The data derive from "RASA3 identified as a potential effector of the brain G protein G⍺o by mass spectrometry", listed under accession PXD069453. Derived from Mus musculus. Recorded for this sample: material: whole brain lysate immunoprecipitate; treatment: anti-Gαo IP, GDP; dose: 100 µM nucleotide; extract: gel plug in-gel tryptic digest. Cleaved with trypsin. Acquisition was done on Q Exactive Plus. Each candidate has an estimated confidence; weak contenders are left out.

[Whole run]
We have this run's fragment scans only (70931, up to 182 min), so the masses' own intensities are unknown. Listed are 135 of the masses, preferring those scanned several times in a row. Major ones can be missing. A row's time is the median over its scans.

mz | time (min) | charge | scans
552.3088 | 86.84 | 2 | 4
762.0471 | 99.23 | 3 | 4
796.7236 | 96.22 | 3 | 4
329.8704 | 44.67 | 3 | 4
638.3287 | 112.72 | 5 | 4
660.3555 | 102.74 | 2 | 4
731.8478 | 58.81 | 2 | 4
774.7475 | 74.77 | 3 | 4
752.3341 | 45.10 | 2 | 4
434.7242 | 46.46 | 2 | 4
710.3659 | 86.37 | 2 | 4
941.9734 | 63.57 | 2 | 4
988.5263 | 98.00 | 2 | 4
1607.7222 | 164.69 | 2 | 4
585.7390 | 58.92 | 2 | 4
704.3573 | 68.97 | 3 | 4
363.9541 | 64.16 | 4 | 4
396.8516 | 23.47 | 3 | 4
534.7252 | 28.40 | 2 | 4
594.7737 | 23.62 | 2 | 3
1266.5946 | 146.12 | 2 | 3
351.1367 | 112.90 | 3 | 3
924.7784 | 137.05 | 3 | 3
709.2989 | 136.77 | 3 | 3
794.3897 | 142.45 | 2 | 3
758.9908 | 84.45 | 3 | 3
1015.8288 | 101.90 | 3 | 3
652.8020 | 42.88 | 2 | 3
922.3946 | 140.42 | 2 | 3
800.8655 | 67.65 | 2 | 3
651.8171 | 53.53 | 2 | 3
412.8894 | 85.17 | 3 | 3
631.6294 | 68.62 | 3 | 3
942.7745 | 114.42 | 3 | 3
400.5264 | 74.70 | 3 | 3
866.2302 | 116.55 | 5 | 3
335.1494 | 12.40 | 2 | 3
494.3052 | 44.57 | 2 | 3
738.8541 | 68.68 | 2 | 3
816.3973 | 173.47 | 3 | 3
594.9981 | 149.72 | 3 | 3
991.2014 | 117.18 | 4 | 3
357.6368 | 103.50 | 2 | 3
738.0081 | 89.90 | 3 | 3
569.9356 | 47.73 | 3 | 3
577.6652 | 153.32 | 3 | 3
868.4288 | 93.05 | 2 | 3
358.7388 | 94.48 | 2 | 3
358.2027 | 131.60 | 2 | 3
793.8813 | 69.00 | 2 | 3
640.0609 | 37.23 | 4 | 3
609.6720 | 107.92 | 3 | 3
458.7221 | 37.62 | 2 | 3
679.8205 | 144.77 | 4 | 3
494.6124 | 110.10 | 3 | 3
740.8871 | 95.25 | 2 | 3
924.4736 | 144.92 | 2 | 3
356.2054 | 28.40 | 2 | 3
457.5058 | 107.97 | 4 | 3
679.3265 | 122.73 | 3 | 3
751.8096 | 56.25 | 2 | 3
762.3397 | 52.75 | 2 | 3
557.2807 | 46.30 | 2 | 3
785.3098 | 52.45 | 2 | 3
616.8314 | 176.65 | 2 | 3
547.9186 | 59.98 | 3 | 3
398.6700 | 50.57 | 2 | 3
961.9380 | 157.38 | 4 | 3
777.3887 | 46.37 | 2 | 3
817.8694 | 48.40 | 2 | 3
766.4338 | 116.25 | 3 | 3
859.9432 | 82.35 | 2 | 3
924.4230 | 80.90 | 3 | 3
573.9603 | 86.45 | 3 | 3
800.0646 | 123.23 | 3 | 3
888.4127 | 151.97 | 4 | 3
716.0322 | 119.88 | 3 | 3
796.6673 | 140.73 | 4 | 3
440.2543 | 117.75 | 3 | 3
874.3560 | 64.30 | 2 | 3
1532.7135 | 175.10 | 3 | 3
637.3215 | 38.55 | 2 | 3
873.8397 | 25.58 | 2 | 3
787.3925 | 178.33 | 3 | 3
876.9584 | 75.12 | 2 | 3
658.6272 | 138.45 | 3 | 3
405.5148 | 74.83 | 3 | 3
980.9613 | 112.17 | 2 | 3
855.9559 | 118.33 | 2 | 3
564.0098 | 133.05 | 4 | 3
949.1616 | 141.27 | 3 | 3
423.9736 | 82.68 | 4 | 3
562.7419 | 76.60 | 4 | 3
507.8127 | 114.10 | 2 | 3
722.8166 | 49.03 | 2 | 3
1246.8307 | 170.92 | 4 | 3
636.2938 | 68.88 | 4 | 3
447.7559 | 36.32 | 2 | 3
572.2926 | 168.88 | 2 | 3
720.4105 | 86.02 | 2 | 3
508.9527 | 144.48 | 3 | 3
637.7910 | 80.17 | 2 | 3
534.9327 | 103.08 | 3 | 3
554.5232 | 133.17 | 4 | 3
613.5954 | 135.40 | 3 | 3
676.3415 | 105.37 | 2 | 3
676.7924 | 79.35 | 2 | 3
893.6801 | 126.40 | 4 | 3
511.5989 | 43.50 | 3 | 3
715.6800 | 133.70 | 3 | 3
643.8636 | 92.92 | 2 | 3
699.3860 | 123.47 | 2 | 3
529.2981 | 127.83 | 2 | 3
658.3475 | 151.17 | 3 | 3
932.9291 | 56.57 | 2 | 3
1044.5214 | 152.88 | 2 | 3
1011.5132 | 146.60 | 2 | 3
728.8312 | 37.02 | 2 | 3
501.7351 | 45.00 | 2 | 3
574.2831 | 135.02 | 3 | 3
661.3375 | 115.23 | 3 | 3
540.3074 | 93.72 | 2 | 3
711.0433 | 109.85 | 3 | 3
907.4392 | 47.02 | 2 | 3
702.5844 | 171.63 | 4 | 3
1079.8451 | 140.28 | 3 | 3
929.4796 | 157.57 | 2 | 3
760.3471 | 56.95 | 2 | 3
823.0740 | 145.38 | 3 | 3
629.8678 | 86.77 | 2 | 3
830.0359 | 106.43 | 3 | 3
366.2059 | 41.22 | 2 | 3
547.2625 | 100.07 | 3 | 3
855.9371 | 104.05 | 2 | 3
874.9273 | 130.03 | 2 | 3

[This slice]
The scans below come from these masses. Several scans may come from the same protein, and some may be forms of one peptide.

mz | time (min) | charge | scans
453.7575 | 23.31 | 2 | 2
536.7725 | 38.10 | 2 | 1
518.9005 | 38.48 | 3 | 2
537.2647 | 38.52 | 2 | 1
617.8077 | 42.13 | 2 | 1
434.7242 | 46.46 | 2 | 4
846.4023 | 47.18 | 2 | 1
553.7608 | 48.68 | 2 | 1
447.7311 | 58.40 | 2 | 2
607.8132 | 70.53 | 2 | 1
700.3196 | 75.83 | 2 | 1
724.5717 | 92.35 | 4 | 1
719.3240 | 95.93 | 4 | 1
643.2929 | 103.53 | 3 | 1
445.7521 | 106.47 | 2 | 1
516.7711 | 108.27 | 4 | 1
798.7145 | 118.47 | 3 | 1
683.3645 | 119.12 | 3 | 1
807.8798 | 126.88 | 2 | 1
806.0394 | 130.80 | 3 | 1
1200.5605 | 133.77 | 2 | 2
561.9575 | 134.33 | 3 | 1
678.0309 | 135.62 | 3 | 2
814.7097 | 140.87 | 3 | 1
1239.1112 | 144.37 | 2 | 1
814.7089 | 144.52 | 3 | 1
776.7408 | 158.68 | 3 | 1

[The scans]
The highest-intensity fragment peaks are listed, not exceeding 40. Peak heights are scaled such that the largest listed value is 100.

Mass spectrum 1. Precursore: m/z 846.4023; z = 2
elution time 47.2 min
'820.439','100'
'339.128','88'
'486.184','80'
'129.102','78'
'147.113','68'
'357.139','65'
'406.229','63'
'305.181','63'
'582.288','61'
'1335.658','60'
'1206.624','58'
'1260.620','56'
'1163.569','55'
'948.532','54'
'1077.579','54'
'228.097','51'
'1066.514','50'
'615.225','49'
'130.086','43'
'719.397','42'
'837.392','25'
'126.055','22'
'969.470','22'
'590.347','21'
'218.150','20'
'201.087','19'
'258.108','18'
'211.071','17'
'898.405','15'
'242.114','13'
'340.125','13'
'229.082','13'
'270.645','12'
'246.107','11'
Matched peaks: 129.102 is y1-H2O; 130.086 is y1-NH3; 147.113 is y1; 201.087 is a2; 211.071 is b2-H2O; 218.150 is y2; 229.082 is b2; 258.108 is internal QE; 305.181 is y3; 339.128 is b3-H2O; 357.139 is b3; 406.229 is y4; 486.184 is b4; 590.347 is y6; 615.225 is b5; 719.397 is y7; 820.439 is y8; 837.392 is prec-H2O 2+; 948.532 is y9; 1077.579 is y10; 1206.624 is y11; 1335.658 is y12
Top hit: [+26.0157]-DSQEEEKTEALTSAK
Reliability: 90%
Protein: Gelsolin (Gsn, P13020)

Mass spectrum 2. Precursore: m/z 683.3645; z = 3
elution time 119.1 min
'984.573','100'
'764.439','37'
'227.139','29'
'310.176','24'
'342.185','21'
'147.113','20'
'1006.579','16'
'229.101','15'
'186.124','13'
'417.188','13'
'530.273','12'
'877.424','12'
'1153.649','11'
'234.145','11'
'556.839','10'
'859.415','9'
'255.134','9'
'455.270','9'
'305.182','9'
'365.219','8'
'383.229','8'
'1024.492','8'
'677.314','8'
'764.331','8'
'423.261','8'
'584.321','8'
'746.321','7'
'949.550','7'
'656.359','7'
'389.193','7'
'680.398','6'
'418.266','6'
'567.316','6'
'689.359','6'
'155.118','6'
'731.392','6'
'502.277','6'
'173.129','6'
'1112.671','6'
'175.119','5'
Matched peaks: 147.113 is y1; 310.176 is y2; 342.185 is internal PMI; 417.188 is b4-H2O; 423.261 is y3; 455.270 is internal PMII; 530.273 is b5-H2O; 584.321 is y15 3+; 677.314 is b6-H2O; 764.439 is y6; 877.424 is b8-H2O; 949.550 is y8; 1006.579 is y9; 1024.492 is b9-H2O; 1153.649 is y10
Top hit: EPAHLM[+15.9949]SLFGGKPMIIYK
Reliability: 90%
Protein: Gelsolin (Gsn, P13020)

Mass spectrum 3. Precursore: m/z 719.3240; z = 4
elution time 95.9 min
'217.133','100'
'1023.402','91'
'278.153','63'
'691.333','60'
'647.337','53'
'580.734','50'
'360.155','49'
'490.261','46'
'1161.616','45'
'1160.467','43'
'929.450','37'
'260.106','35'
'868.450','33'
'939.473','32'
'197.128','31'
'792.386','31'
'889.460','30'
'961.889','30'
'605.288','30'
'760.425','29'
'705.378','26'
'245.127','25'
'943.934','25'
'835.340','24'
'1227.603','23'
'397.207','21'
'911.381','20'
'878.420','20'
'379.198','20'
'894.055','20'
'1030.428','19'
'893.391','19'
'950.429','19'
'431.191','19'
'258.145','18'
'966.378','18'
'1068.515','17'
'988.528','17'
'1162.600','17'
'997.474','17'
Matched peaks: 197.128 is b2; 258.145 is y2-NH3; 360.155 is internal PFD; 431.191 is internal PFDA; 490.261 is y5; 580.734 is y11 2+; 605.288 is y6; 835.340 is y8; 893.391 is y26 3+; 911.381 is y18 2+; 961.889 is y19 2+; 966.378 is y9; 1023.402 is y10; 1030.428 is y20 2+; 1160.467 is y11
Top hit: VPFDAATLHTSTAMAAQ[+0.9840]HGMDDDGTGQK
Reliability: 60%
Other contenders: VPFDAATLHTSTAMAAQHGMDDDGTGQK with an M+1 precursor [15%]
Protein: Gelsolin (Gsn, P13020), if the peptide is right

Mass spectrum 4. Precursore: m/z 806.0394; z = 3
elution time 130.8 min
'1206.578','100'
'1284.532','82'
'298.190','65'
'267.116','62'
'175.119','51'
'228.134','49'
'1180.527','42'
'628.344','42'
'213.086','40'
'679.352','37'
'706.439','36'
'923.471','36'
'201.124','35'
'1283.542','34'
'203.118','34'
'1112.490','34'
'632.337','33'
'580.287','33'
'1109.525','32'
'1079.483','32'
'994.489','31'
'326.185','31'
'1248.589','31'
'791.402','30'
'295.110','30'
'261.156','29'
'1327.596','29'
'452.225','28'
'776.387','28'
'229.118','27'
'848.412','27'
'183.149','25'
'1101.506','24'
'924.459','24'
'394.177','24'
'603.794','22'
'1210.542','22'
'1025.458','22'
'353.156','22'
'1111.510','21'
Matched peaks: 228.134 is internal LGG; 261.156 is y3; 353.156 is b3; 452.225 is b4; 580.287 is b5; 603.794 is y11 2+; 679.352 is b6; 776.387 is y7; 923.471 is y8; 994.489 is y9; 1109.525 is y10; 1206.578 is y11; 1210.542 is b11
Top hit: SQHVQVEEGSEPDAFW[+15.9949]EALGGK
Reliability: 35%
Protein: Gelsolin (Gsn, P13020), if the peptide is right

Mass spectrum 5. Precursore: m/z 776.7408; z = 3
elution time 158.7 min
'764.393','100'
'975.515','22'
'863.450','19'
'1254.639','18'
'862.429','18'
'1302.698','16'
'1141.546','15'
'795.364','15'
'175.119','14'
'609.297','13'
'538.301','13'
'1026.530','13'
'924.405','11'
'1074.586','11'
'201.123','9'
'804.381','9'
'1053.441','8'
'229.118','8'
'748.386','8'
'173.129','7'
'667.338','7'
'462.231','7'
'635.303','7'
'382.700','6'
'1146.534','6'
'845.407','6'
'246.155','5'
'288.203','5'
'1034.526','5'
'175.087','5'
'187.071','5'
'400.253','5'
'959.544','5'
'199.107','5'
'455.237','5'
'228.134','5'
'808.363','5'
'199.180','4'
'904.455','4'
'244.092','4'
Matched peaks: 173.129 is internal TV-CO; 175.119 is y1; 201.123 is internal TV; 228.134 is internal LN; 229.118 is internal EV; 382.700 is y6 2+; 538.301 is y4; 635.303 is b5; 667.338 is y5; 748.386 is b6; 764.393 is y6; 845.407 is b7-NH3; 862.429 is b7; 863.450 is y7; 975.515 is b8; 1026.530 is y8; 1034.526 is y17-NH3 2+; 1074.586 is b9; 1141.546 is y9; 1254.639 is y10; 1302.698 is b11
Top hit: KDEVYLNLVLDYVPETVYR
Reliability: 99%
Protein: Glycogen synthase kinase-3 beta (Gsk3b, Q9WV60)

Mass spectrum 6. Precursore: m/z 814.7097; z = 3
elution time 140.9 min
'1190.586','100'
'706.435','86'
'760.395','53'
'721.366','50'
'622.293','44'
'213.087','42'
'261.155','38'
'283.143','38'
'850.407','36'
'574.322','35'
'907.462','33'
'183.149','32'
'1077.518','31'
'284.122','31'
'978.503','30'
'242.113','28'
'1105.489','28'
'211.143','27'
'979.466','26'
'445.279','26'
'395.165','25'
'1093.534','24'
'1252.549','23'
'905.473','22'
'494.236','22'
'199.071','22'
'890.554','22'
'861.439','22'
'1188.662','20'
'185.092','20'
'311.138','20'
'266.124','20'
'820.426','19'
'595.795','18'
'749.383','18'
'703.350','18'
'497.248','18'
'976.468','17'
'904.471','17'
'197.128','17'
Matched peaks: 185.092 is internal PD-CO; 213.087 is internal PD; 261.155 is y3; 266.124 is internal QH; 284.122 is internal PDA; 395.165 is b3; 445.279 is y5; 494.236 is b4; 574.322 is y6; 595.795 is y11 2+; 622.293 is b5; 703.350 is b6-H2O; 721.366 is b6; 760.395 is y7; 850.407 is b7; 907.462 is y8; 978.503 is y9; 979.466 is b8; 1093.534 is y10; 1105.489 is b10-H2O; 1190.586 is y11; 1252.549 is b11
Top hit: [+42.0106]-SQHVQVEEGSEPDAFWEALGGK
Reliability: 70%
Protein: Gelsolin (Gsn, P13020), if the peptide is right

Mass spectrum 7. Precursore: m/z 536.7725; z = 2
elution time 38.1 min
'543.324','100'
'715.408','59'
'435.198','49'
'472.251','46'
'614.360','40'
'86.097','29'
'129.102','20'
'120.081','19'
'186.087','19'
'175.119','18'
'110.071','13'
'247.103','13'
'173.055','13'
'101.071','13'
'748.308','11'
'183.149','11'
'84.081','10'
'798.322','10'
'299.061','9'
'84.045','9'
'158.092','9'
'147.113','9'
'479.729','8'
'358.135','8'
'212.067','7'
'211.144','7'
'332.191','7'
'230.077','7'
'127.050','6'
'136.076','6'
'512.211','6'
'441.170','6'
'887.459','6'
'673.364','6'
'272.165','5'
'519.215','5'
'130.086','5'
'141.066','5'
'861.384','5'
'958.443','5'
Matched peaks: 84.045 is imm Q-NH3; 86.097 is imm L/I; 101.071 is imm Q; 158.092 is y1-NH3; 173.055 is b2; 175.119 is y1; 186.087 is internal GQ; 212.067 is b3-H2O; 230.077 is b3; 272.165 is y5 2+; 358.135 is b4; 441.170 is b5-H2O; 512.211 is b6-H2O; 543.324 is y5; 614.360 is y6; 715.408 is y7
Top hit: DGGQTAPASIR
Reliability: 99%
Protein: Gelsolin (Gsn, P13020)

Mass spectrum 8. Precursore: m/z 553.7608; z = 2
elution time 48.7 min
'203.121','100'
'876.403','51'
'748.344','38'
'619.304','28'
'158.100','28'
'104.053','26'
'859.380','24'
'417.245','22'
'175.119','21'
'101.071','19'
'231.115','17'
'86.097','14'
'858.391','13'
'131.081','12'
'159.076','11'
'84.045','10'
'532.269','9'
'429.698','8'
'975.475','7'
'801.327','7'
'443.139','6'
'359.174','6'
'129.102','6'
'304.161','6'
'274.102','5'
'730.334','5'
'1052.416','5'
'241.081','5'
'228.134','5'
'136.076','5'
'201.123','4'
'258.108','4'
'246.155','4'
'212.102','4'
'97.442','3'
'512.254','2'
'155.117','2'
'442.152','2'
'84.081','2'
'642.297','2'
Matched peaks: 84.045 is imm E-H2O; 86.097 is imm L/I; 101.071 is imm Q; 104.053 is imm M; 175.119 is y1; 203.121 is a2; 228.134 is internal VQ; 231.115 is b2; 258.108 is internal QE; 304.161 is y2; 359.174 is b3; 417.245 is y3; 429.698 is y7-H2O 2+; 532.269 is y4; 619.304 is y5; 730.334 is y6-H2O; 748.344 is y6; 858.391 is y7-H2O; 859.380 is y7-NH3; 876.403 is y7; 975.475 is y8
Top hit: MVQESDLER
Reliability: 99%
Protein: Alpha-1,3/1,6-mannosyltransferase ALG2 (Alg2, Q9DBE8)

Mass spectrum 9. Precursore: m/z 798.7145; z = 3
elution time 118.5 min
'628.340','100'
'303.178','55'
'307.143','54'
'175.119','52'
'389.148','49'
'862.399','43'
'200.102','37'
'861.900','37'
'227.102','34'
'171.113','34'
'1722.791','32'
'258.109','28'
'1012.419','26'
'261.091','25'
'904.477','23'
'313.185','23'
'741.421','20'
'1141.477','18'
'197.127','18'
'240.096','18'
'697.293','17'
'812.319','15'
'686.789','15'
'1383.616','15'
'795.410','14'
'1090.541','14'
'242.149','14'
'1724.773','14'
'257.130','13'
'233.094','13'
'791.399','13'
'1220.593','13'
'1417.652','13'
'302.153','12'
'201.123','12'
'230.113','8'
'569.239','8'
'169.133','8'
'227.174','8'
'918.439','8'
Matched peaks: 171.113 is b2; 302.153 is b3; 307.143 is y2; 389.148 is internal MEQ; 569.239 is y4; 697.293 is y5; 812.319 is y6; 861.900 is y14 2+; 862.399 is y14 2+ M+1; 918.439 is y15 2+; 1141.477 is y9; 1383.616 is y11; 1722.791 is y14
Top hit: AVMEQIPEINKESLDQFDC[+57.0215]K
Reliability: 99%
Protein: Exportin-5 (Xpo5, Q924C1)

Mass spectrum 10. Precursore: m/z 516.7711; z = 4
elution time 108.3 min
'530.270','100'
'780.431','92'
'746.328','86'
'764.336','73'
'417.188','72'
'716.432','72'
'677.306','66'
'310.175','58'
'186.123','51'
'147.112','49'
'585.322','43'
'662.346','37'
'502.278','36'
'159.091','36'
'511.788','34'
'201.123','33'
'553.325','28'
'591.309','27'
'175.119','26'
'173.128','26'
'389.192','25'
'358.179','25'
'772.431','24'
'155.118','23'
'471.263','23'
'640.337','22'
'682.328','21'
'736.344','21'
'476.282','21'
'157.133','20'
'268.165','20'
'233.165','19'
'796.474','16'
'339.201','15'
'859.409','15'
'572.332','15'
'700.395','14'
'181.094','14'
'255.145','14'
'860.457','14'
Against scan 2, the neutral mass is about 15.98 Da heavier. The peaks in common include that scan's y1 and y2. Shifted by that mass: that scan's y6 to 780.431.
Matched peaks: 147.112 is y1; 173.128 is internal SL-CO; 186.123 is internal GK; 201.123 is internal SL; 310.175 is y2; 358.179 is internal PM[+15.9949]I; 417.188 is b4-H2O; 471.263 is internal PM[+15.9949]II; 511.788 is y9 2+; 530.270 is b5-H2O; 553.325 is y10-CH4SO 2+; 585.322 is y10 2+; 677.306 is b6-H2O; 716.432 is y6-CH4SO; 764.336 is b7-H2O; 780.431 is y6
Top hit: EPAHLM[+15.9949]SLFGGKPM[+15.9949]IIYK
Reliability: 90%
Protein: Gelsolin (Gsn, P13020)

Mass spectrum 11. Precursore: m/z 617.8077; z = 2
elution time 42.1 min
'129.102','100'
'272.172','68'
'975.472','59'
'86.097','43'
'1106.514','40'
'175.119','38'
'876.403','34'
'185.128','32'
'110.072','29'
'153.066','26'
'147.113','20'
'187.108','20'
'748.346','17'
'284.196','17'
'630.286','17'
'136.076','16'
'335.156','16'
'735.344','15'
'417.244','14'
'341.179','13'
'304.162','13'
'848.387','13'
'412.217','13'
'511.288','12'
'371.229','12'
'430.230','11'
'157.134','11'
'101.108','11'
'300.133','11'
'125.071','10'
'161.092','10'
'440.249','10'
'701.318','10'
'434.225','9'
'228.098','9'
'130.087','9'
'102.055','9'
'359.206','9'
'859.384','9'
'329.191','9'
Compared with scan 8, the neutral mass is about 128.09 Da heavier. Shared peaks include scan 8's y1, y2, y3, y6, y7 and y8. Moved by the same mass: scan 8's b2 to 359.206 (b3 here).
Matched peaks: 86.097 is imm L/I; 101.108 is a1; 102.055 is imm E; 175.119 is y1; 304.162 is y2; 359.206 is b3; 417.244 is y3; 748.346 is y6; 859.384 is y7-NH3; 876.403 is y7; 975.472 is y8; 1106.514 is y9
Top hit: KMVQESDLER
Reliability: 99%
Protein: Alpha-1,3/1,6-mannosyltransferase ALG2 (Alg2, Q9DBE8)

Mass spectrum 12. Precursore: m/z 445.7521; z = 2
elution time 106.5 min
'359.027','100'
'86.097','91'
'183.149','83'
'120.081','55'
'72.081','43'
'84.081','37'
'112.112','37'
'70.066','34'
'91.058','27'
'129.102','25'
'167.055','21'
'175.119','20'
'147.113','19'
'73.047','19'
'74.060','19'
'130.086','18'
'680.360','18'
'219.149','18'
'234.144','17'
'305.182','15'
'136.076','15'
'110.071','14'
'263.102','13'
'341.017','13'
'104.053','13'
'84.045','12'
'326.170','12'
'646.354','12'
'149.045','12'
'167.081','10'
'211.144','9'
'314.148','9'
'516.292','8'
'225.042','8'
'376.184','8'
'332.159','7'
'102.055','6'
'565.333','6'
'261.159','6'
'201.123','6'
Matched peaks: 70.066 is a1; 84.081 is imm K-NH3; 86.097 is imm L/I; 120.081 is imm F; 129.102 is y1-H2O; 130.086 is y1-NH3; 147.113 is y1; 183.149 is a2; 201.123 is y4-NH3 2+; 211.144 is b2; 234.144 is y2; 261.159 is internal FI; 263.102 is internal DF; 305.182 is y3; 326.170 is b3; 376.184 is internal LDF; 565.333 is y5; 680.360 is y6
Top hit: [+26.0157]-ALDFIASK
Reliability: 85%
Protein: Alpha-actinin-4 (Actn4, P57780) (or a close relative)

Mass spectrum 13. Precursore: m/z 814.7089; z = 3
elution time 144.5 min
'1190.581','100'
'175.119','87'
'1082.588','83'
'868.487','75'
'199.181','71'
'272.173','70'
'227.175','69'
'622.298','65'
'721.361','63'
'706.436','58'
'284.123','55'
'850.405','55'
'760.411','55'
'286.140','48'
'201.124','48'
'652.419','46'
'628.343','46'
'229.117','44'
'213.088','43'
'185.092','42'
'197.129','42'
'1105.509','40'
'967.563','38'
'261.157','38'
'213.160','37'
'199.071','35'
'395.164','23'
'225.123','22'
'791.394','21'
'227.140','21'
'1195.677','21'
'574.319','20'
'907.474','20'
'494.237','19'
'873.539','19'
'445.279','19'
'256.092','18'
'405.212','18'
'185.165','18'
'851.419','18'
Matched peaks: 261.157 is y3; 284.123 is internal PDA; 395.164 is b3; 445.279 is y5; 494.237 is b4; 574.319 is y6; 622.298 is b5; 721.361 is b6; 760.411 is y7; 850.405 is b7; 907.474 is y8; 1105.509 is b10-H2O; 1190.581 is y11
Top hit: [+42.0106]-SQHVQVEEGSEPDAFWEALGGK
Reliability: 70%
Protein: Gelsolin (Gsn, P13020), if the peptide is right

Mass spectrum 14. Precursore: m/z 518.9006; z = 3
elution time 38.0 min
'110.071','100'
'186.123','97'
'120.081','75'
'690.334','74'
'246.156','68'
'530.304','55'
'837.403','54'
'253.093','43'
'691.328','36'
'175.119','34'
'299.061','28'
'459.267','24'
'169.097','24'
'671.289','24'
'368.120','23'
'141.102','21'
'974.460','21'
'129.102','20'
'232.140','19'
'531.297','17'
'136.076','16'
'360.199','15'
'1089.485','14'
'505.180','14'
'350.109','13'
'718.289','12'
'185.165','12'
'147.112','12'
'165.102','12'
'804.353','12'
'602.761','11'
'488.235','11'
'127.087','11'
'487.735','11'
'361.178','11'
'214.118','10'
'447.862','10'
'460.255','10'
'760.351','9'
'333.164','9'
Matched peaks: no assignments
Top hit: no confident match

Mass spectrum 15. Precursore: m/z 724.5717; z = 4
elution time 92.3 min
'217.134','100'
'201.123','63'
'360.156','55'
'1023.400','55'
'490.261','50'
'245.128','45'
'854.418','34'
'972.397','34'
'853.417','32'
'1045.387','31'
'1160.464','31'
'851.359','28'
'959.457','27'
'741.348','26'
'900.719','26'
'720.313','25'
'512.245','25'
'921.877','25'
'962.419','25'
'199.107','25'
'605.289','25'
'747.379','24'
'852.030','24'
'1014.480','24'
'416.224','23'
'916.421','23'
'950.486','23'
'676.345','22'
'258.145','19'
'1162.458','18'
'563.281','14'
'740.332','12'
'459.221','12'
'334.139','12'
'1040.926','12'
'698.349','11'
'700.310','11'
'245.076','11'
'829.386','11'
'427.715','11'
Matched peaks: 258.145 is y2-NH3; 334.139 is internal FDA; 360.156 is internal PFD; 459.221 is b4; 490.261 is y5; 512.245 is b5-H2O; 605.289 is y6; 720.313 is y7; 851.359 is y25 3+; 921.877 is y18 2+; 972.397 is y19 2+; 1040.926 is y20 2+; 1045.387 is y10
Top hit: VPFDAATLHTSTAMAAQHGMDDDGTGQK with a sodium ion in place of a proton (+21.982 Da) (unlocalised)
Reliability: 40%
Protein: Gelsolin (Gsn, P13020), if the peptide is right

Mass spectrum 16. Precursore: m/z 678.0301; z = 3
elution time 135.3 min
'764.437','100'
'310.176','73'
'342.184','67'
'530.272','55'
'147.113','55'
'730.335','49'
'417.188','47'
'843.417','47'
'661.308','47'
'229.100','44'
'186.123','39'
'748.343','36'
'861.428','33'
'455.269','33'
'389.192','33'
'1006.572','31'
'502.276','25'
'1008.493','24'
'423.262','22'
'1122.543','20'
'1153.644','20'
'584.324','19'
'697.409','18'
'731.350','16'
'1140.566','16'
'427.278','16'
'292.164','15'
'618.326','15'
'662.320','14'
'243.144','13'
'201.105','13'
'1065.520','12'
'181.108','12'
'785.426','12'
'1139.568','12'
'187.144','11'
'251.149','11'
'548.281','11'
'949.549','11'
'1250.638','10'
Relative to scan 2, this peptide measures about 16.00 Da lighter. Shared peaks include scan 2's y1, y2, y3, y6, y8, y9 and y10.
Matched peaks: 147.113 is y1; 186.123 is internal GK; 201.105 is internal PM-CO; 229.100 is internal PM; 243.144 is internal GGK; 251.149 is internal HL; 292.164 is y2-H2O; 310.176 is y2; 342.184 is internal PMI; 417.188 is b4-H2O; 423.262 is y3; 455.269 is internal PMII; 530.272 is b5-H2O; 548.281 is b5; 661.308 is b6-H2O; 748.343 is b7-H2O; 764.437 is y6; 861.428 is b8-H2O; 949.549 is y8; 1006.572 is y9; 1008.493 is b9-H2O; 1065.520 is b10-H2O; 1122.543 is b11-H2O; 1153.644 is y10; 1250.638 is b12-H2O
Top hit: EPAHLMSLFGGKPMIIYK
Reliability: 99%
Protein: Gelsolin (Gsn, P13020)

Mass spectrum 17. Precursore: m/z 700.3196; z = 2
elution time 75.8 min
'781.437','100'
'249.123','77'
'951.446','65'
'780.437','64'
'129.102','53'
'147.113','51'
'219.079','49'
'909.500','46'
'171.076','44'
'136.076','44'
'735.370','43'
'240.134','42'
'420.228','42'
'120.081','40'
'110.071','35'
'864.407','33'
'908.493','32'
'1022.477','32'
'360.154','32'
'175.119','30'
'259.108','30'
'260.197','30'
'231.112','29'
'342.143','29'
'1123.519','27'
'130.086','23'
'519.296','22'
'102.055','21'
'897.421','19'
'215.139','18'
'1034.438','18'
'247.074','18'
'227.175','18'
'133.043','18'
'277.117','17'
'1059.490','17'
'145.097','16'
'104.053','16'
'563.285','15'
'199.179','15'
Matched peaks: 102.055 is a1; 120.081 is imm F; 129.102 is y1-H2O; 130.086 is y1-NH3; 133.043 is imm C(cam); 147.113 is y1; 249.123 is a2; 259.108 is b2-H2O; 260.197 is y2; 277.117 is b2; 360.154 is b3-H2O; 420.228 is y3; 519.296 is y4; 735.370 is y6; 864.407 is y7; 951.446 is y8; 1022.477 is y9; 1123.519 is y10
Top hit: EFTASESEVC[+57.0215]IK
Reliability: 90%
Protein: Phosphodiesterase (Pde4b, Q8VBU5)

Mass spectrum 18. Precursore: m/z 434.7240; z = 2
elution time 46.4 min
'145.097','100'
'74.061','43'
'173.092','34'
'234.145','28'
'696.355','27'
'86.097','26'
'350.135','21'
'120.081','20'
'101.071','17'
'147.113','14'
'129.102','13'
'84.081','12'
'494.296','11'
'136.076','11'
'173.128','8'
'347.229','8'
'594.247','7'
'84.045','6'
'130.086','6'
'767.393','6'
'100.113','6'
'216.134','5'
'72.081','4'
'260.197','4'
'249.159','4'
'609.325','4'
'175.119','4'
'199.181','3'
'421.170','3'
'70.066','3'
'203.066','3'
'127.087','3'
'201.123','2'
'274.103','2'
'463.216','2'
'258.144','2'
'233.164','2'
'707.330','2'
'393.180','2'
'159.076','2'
Matched peaks: 74.061 is a1; 84.081 is imm K-NH3; 86.097 is imm L/I; 120.081 is imm F; 129.102 is y1-H2O; 130.086 is y1-NH3; 145.097 is a2; 147.113 is y1; 159.076 is internal AS; 173.092 is b2; 173.128 is internal IS-CO; 201.123 is internal IS; 203.066 is internal SD; 216.134 is y2-H2O; 234.145 is y2; 274.103 is internal ASD; 347.229 is y3; 350.135 is internal SDF; 421.170 is internal ASDF; 463.216 is internal SDFI; 494.296 is y4; 609.325 is y5; 696.355 is y6; 767.393 is y7
Top hit: TASDFISK
Reliability: 99%
Protein: Gelsolin (Gsn, P13020)

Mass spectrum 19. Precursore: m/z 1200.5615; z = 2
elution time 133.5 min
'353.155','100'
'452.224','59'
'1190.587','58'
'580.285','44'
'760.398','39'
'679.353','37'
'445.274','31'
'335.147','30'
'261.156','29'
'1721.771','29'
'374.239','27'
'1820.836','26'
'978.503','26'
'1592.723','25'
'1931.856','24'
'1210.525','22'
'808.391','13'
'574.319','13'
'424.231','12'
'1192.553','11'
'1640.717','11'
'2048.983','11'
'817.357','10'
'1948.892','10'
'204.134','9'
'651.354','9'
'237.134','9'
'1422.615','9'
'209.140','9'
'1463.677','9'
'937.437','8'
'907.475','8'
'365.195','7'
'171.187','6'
Matched peaks: 204.134 is y2; 209.140 is internal HV-CO; 237.134 is internal HV; 261.156 is y3; 335.147 is b3-H2O; 353.155 is b3; 365.195 is internal QHV; 374.239 is y4; 424.231 is a4; 445.274 is y5; 452.224 is b4; 574.319 is y6; 580.285 is b5; 651.354 is a6; 679.353 is b6; 760.398 is y7; 808.391 is b7; 907.475 is y8; 937.437 is b8; 978.503 is y9; 1190.587 is y11; 1210.525 is b11; 1422.615 is b13; 1463.677 is y14; 1592.723 is y15; 1640.717 is b15; 1721.771 is y16; 1820.836 is y17; 1931.856 is y18-NH3; 1948.892 is y18
Top hit: SQHVQVEEGSEPDAFWEALGGK
Reliability: 99%
Protein: Gelsolin (Gsn, P13020)

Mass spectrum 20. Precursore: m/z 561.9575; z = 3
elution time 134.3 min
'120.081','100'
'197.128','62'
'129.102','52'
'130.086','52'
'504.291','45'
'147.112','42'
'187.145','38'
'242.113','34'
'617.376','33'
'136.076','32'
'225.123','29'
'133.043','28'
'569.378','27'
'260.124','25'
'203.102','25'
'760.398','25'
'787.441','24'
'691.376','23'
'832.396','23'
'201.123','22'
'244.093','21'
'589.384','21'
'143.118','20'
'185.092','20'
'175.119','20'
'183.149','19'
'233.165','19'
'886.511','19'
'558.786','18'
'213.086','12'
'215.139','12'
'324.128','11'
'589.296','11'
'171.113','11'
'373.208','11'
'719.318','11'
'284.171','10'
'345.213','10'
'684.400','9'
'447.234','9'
Matched peaks: 129.102 is y1-H2O; 130.086 is y1-NH3; 136.076 is imm Y; 147.112 is y1; 197.128 is a2; 201.123 is y2-NH3; 225.123 is b2; 558.786 is y9 2+; 760.398 is y6
Top hit: [-17.0265]-QLETIDQLHLEYAK
Reliability: 90%
Protein: Alpha-actinin-4 (Actn4, P57780)

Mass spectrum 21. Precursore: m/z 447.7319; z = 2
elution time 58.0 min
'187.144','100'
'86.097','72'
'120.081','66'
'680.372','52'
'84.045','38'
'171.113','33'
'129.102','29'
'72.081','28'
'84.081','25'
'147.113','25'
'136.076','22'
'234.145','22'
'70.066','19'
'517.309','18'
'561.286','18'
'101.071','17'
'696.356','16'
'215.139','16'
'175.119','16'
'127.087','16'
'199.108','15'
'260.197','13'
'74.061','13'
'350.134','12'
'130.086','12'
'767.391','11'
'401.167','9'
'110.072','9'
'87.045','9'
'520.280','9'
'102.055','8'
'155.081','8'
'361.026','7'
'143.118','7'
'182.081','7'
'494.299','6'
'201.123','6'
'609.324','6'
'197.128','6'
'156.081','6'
Against scan 18, this peptide measures about 26.02 Da heavier. Shared peaks include scan 18's y1, y2, y4, y5, y6 and y7. Moved by the same mass: that scan's b2 to 199.108.
Matched peaks: 74.061 is imm T; 84.081 is imm K-NH3; 86.097 is imm L/I; 120.081 is imm F; 129.102 is y1-H2O; 130.086 is y1-NH3; 147.113 is y1; 171.113 is a2; 199.108 is b2; 234.145 is y2; 350.134 is internal SDF; 401.167 is b4; 494.299 is y4; 609.324 is y5; 696.356 is y6; 767.391 is y7
Top hit: [+26.0157]-TASDFISK
Reliability: 85%
Protein: Gelsolin (Gsn, P13020)

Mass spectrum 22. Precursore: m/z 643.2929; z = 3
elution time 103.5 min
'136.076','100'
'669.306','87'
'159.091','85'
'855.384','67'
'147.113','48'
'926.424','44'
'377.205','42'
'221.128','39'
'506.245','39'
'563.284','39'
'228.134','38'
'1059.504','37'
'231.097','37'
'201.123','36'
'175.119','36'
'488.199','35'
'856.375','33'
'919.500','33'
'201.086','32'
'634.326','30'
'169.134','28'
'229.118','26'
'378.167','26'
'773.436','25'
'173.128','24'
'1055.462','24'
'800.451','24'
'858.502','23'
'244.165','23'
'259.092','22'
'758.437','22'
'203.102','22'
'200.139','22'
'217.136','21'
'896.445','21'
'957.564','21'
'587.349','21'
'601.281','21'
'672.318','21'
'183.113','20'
Matched peaks: no assignments
Top hit: not identified
A peptide near this m/z would explain some peaks: TEEQIAAEEAWYETEK (3+), giving 147.113 is y1; 231.097 is b2; 377.205 is y3; 488.199 is b4; 506.245 is y4; 601.281 is b5; 669.306 is y5; 672.318 is b6; 855.384 is y6; 926.424 is y7; 1055.462 is y8

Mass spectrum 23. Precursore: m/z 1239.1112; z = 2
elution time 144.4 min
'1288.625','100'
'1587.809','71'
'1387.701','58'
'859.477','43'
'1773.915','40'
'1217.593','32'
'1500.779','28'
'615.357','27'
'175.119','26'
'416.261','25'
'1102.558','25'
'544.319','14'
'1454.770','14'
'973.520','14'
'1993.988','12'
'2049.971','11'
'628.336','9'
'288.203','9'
Matched peaks: 175.119 is y1; 288.203 is y2; 416.261 is y4; 544.319 is y5; 615.357 is y6; 859.477 is y8; 973.520 is y9; 1102.558 is y10; 1217.593 is y11; 1288.625 is y12; 1387.701 is y13; 1500.779 is y14; 1587.809 is y15; 1773.915 is y17
Top hit: VSNGAGSMSVSLVADENPFAQGALR
Reliability: 99%
Protein: Gelsolin (Gsn, P13020)

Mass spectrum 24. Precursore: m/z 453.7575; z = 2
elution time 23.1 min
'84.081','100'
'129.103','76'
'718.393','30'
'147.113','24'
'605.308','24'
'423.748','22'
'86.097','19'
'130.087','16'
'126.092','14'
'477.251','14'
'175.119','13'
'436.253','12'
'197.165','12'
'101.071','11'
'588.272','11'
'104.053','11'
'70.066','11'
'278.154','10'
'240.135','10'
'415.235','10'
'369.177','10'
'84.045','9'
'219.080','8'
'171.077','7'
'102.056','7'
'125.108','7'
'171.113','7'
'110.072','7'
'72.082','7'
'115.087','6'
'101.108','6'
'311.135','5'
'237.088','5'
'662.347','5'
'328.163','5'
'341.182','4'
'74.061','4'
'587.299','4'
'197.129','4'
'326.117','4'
Matched peaks: no assignments
Top hit: not identified

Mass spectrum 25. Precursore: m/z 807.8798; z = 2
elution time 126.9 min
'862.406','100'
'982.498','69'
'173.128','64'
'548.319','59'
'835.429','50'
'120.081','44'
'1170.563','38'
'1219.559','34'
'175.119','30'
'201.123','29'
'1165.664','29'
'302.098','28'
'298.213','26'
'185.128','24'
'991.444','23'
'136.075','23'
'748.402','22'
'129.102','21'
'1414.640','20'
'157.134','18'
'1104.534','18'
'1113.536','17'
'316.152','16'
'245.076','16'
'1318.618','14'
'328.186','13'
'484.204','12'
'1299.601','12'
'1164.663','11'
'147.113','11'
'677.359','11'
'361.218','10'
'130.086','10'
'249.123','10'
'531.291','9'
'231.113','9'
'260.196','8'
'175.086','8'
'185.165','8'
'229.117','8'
Matched peaks: 120.081 is imm F; 136.075 is imm Y; 173.128 is a2; 175.119 is y1; 201.123 is b2; 229.117 is internal ID; 245.076 is internal DE; 302.098 is internal DEG; 316.152 is b3; 484.204 is b5-H2O; 531.291 is y4-NH3; 548.319 is y4; 677.359 is y5; 748.402 is y6; 835.429 is y7; 982.498 is y8; 1113.536 is y9; 1170.563 is y10; 1299.601 is y11; 1414.640 is y12
Top hit: SIDEGMFSAEPYLR
Reliability: 99%
Protein: SH3 and multiple ankyrin repeat domains protein 1 (Shank1, D3YZU1)

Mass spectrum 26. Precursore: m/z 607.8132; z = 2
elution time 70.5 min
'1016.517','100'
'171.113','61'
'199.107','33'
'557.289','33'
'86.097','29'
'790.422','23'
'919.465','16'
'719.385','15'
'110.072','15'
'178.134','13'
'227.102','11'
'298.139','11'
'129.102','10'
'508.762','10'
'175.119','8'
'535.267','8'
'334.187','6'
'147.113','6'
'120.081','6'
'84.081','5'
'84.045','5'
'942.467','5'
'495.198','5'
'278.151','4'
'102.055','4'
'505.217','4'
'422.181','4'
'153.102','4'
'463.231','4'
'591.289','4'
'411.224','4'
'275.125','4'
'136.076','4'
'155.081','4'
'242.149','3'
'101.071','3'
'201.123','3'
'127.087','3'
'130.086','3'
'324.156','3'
Matched peaks: 84.045 is imm E-H2O; 86.097 is imm L/I; 102.055 is imm E; 171.113 is a2; 175.119 is y1; 199.107 is b2; 227.102 is internal PE; 278.151 is b3-H2O; 298.139 is internal PEA; 324.156 is internal PPE; 411.224 is internal PEAI; 422.181 is y3; 508.762 is y9 2+; 535.267 is y4; 557.289 is y10 2+; 719.385 is y6; 790.422 is y7; 919.465 is y8; 1016.517 is y9
Top hit: TPPEAIALC[+57.0215]SR
Reliability: 99%
Protein: Glycogen synthase kinase-3 beta (Gsk3b, Q9WV60)

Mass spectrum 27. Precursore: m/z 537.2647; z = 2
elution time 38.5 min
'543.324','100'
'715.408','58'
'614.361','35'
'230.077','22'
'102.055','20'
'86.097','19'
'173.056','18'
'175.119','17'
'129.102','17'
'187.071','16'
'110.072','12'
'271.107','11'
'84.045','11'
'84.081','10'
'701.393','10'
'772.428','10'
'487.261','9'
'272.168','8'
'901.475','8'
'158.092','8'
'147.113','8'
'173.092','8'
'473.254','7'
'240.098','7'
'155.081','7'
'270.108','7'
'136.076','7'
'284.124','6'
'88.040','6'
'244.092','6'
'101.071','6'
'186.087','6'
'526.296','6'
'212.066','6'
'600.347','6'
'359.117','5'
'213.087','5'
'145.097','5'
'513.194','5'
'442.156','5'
Relative to scan 7, the neutral mass is about 0.98 Da heavier. Shared peaks include that scan's b2, b3, y1, y5, y5 2+, y6 and y7. Shifted by that mass: scan 7's b4 to 359.117.
Matched peaks: 86.097 is imm L/I; 88.040 is a1; 145.097 is internal TA-CO; 155.081 is internal TA-H2O; 158.092 is y1-NH3; 173.056 is b2; 173.092 is internal TA; 175.119 is y1; 187.071 is internal GQ[+0.9840]; 212.066 is b3-H2O; 230.077 is b3; 244.092 is internal GGQ[+0.9840]; 272.168 is y5 2+; 359.117 is b4; 442.156 is b5-H2O; 513.194 is b6-H2O; 526.296 is y5-NH3; 543.324 is y5; 614.361 is y6; 715.408 is y7; 901.475 is y9
Top hit: DGGQ[+0.9840]TAPASIR
Reliability: 99%
Protein: Gelsolin (Gsn, P13020)

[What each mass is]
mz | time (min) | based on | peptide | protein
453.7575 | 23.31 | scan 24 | unassigned | -
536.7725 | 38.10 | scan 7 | DGGQTAPASIR | Gsn
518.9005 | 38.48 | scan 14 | unassigned | -
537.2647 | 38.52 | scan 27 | DGGQ[+0.9840]TAPASIR | Gsn
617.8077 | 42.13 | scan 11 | KMVQESDLER | Alg2
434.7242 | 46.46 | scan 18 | TASDFISK | Gsn
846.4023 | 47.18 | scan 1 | [+26.0157]-DSQEEEKTEALTSAK | Gsn
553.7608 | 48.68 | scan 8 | MVQESDLER | Alg2
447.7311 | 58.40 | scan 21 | [+26.0157]-TASDFISK | Gsn
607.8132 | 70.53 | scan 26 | TPPEAIALC[+57.0215]SR | Gsk3b
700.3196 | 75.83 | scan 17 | EFTASESEVC[+57.0215]IK | Pde4b
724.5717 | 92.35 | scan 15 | VPFDAATLHTSTAMAAQHGMDDDGTGQK and a sodium ion in place of a proton (+21.982 Da), position not fixed by the fragments (only a guess) | Gsn, if the peptide is right
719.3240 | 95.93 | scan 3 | VPFDAATLHTSTAMAAQ[+0.9840]HGMDDDGTGQK (uncertain) | Gsn, if the peptide is right
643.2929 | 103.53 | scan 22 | unassigned | -
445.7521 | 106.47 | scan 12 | [+26.0157]-ALDFIASK | Actn4 (or a close relative)
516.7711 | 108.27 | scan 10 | EPAHLM[+15.9949]SLFGGKPM[+15.9949]IIYK | Gsn
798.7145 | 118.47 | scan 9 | AVMEQIPEINKESLDQFDC[+57.0215]K | Xpo5
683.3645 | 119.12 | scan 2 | EPAHLM[+15.9949]SLFGGKPMIIYK | Gsn
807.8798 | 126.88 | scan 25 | SIDEGMFSAEPYLR | Shank1
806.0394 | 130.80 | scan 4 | SQHVQVEEGSEPDAFW[+15.9949]EALGGK (only a guess) | Gsn, if the peptide is right
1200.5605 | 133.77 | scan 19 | SQHVQVEEGSEPDAFWEALGGK | Gsn
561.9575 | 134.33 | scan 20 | [-17.0265]-QLETIDQLHLEYAK | Actn4
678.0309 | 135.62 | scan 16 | EPAHLMSLFGGKPMIIYK | Gsn
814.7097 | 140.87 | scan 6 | [+42.0106]-SQHVQVEEGSEPDAFWEALGGK (uncertain) | Gsn, if the peptide is right
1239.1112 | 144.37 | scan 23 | VSNGAGSMSVSLVADENPFAQGALR | Gsn
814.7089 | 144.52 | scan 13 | [+42.0106]-SQHVQVEEGSEPDAFWEALGGK (uncertain) | Gsn, if the peptide is right
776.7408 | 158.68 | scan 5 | KDEVYLNLVLDYVPETVYR | Gsk3b

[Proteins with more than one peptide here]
- Scans 1, 2, 7, 10, 16, 18, 19, 21, 23 and 27: 6 peptides of Gelsolin (Gsn, P13020). These scans cover residues 301-325, 359-366, 529-546, 552-562, 625-646 and 712-726 of its 780 residues. Scans 3, 4, 6, 13 and 15 may belong here too.
- Scans 5 and 26: 2 peptides of Glycogen synthase kinase-3 beta (Gsk3b, Q9WV60). These scans cover residues 123-141 and 309-319 of its 420 residues.
- Scans 8 and 11: 2 peptides of Alpha-1,3/1,6-mannosyltransferase ALG2 (Alg2, Q9DBE8). These scans cover residues 286-295 of its 415 residues.
- Scans 12 and 20: 2 peptides of Alpha-actinin-4 (Actn4, P57780). These scans cover residues 116-123 and 523-536 of its 912 residues. 1 of the peptides could also come from a close relative.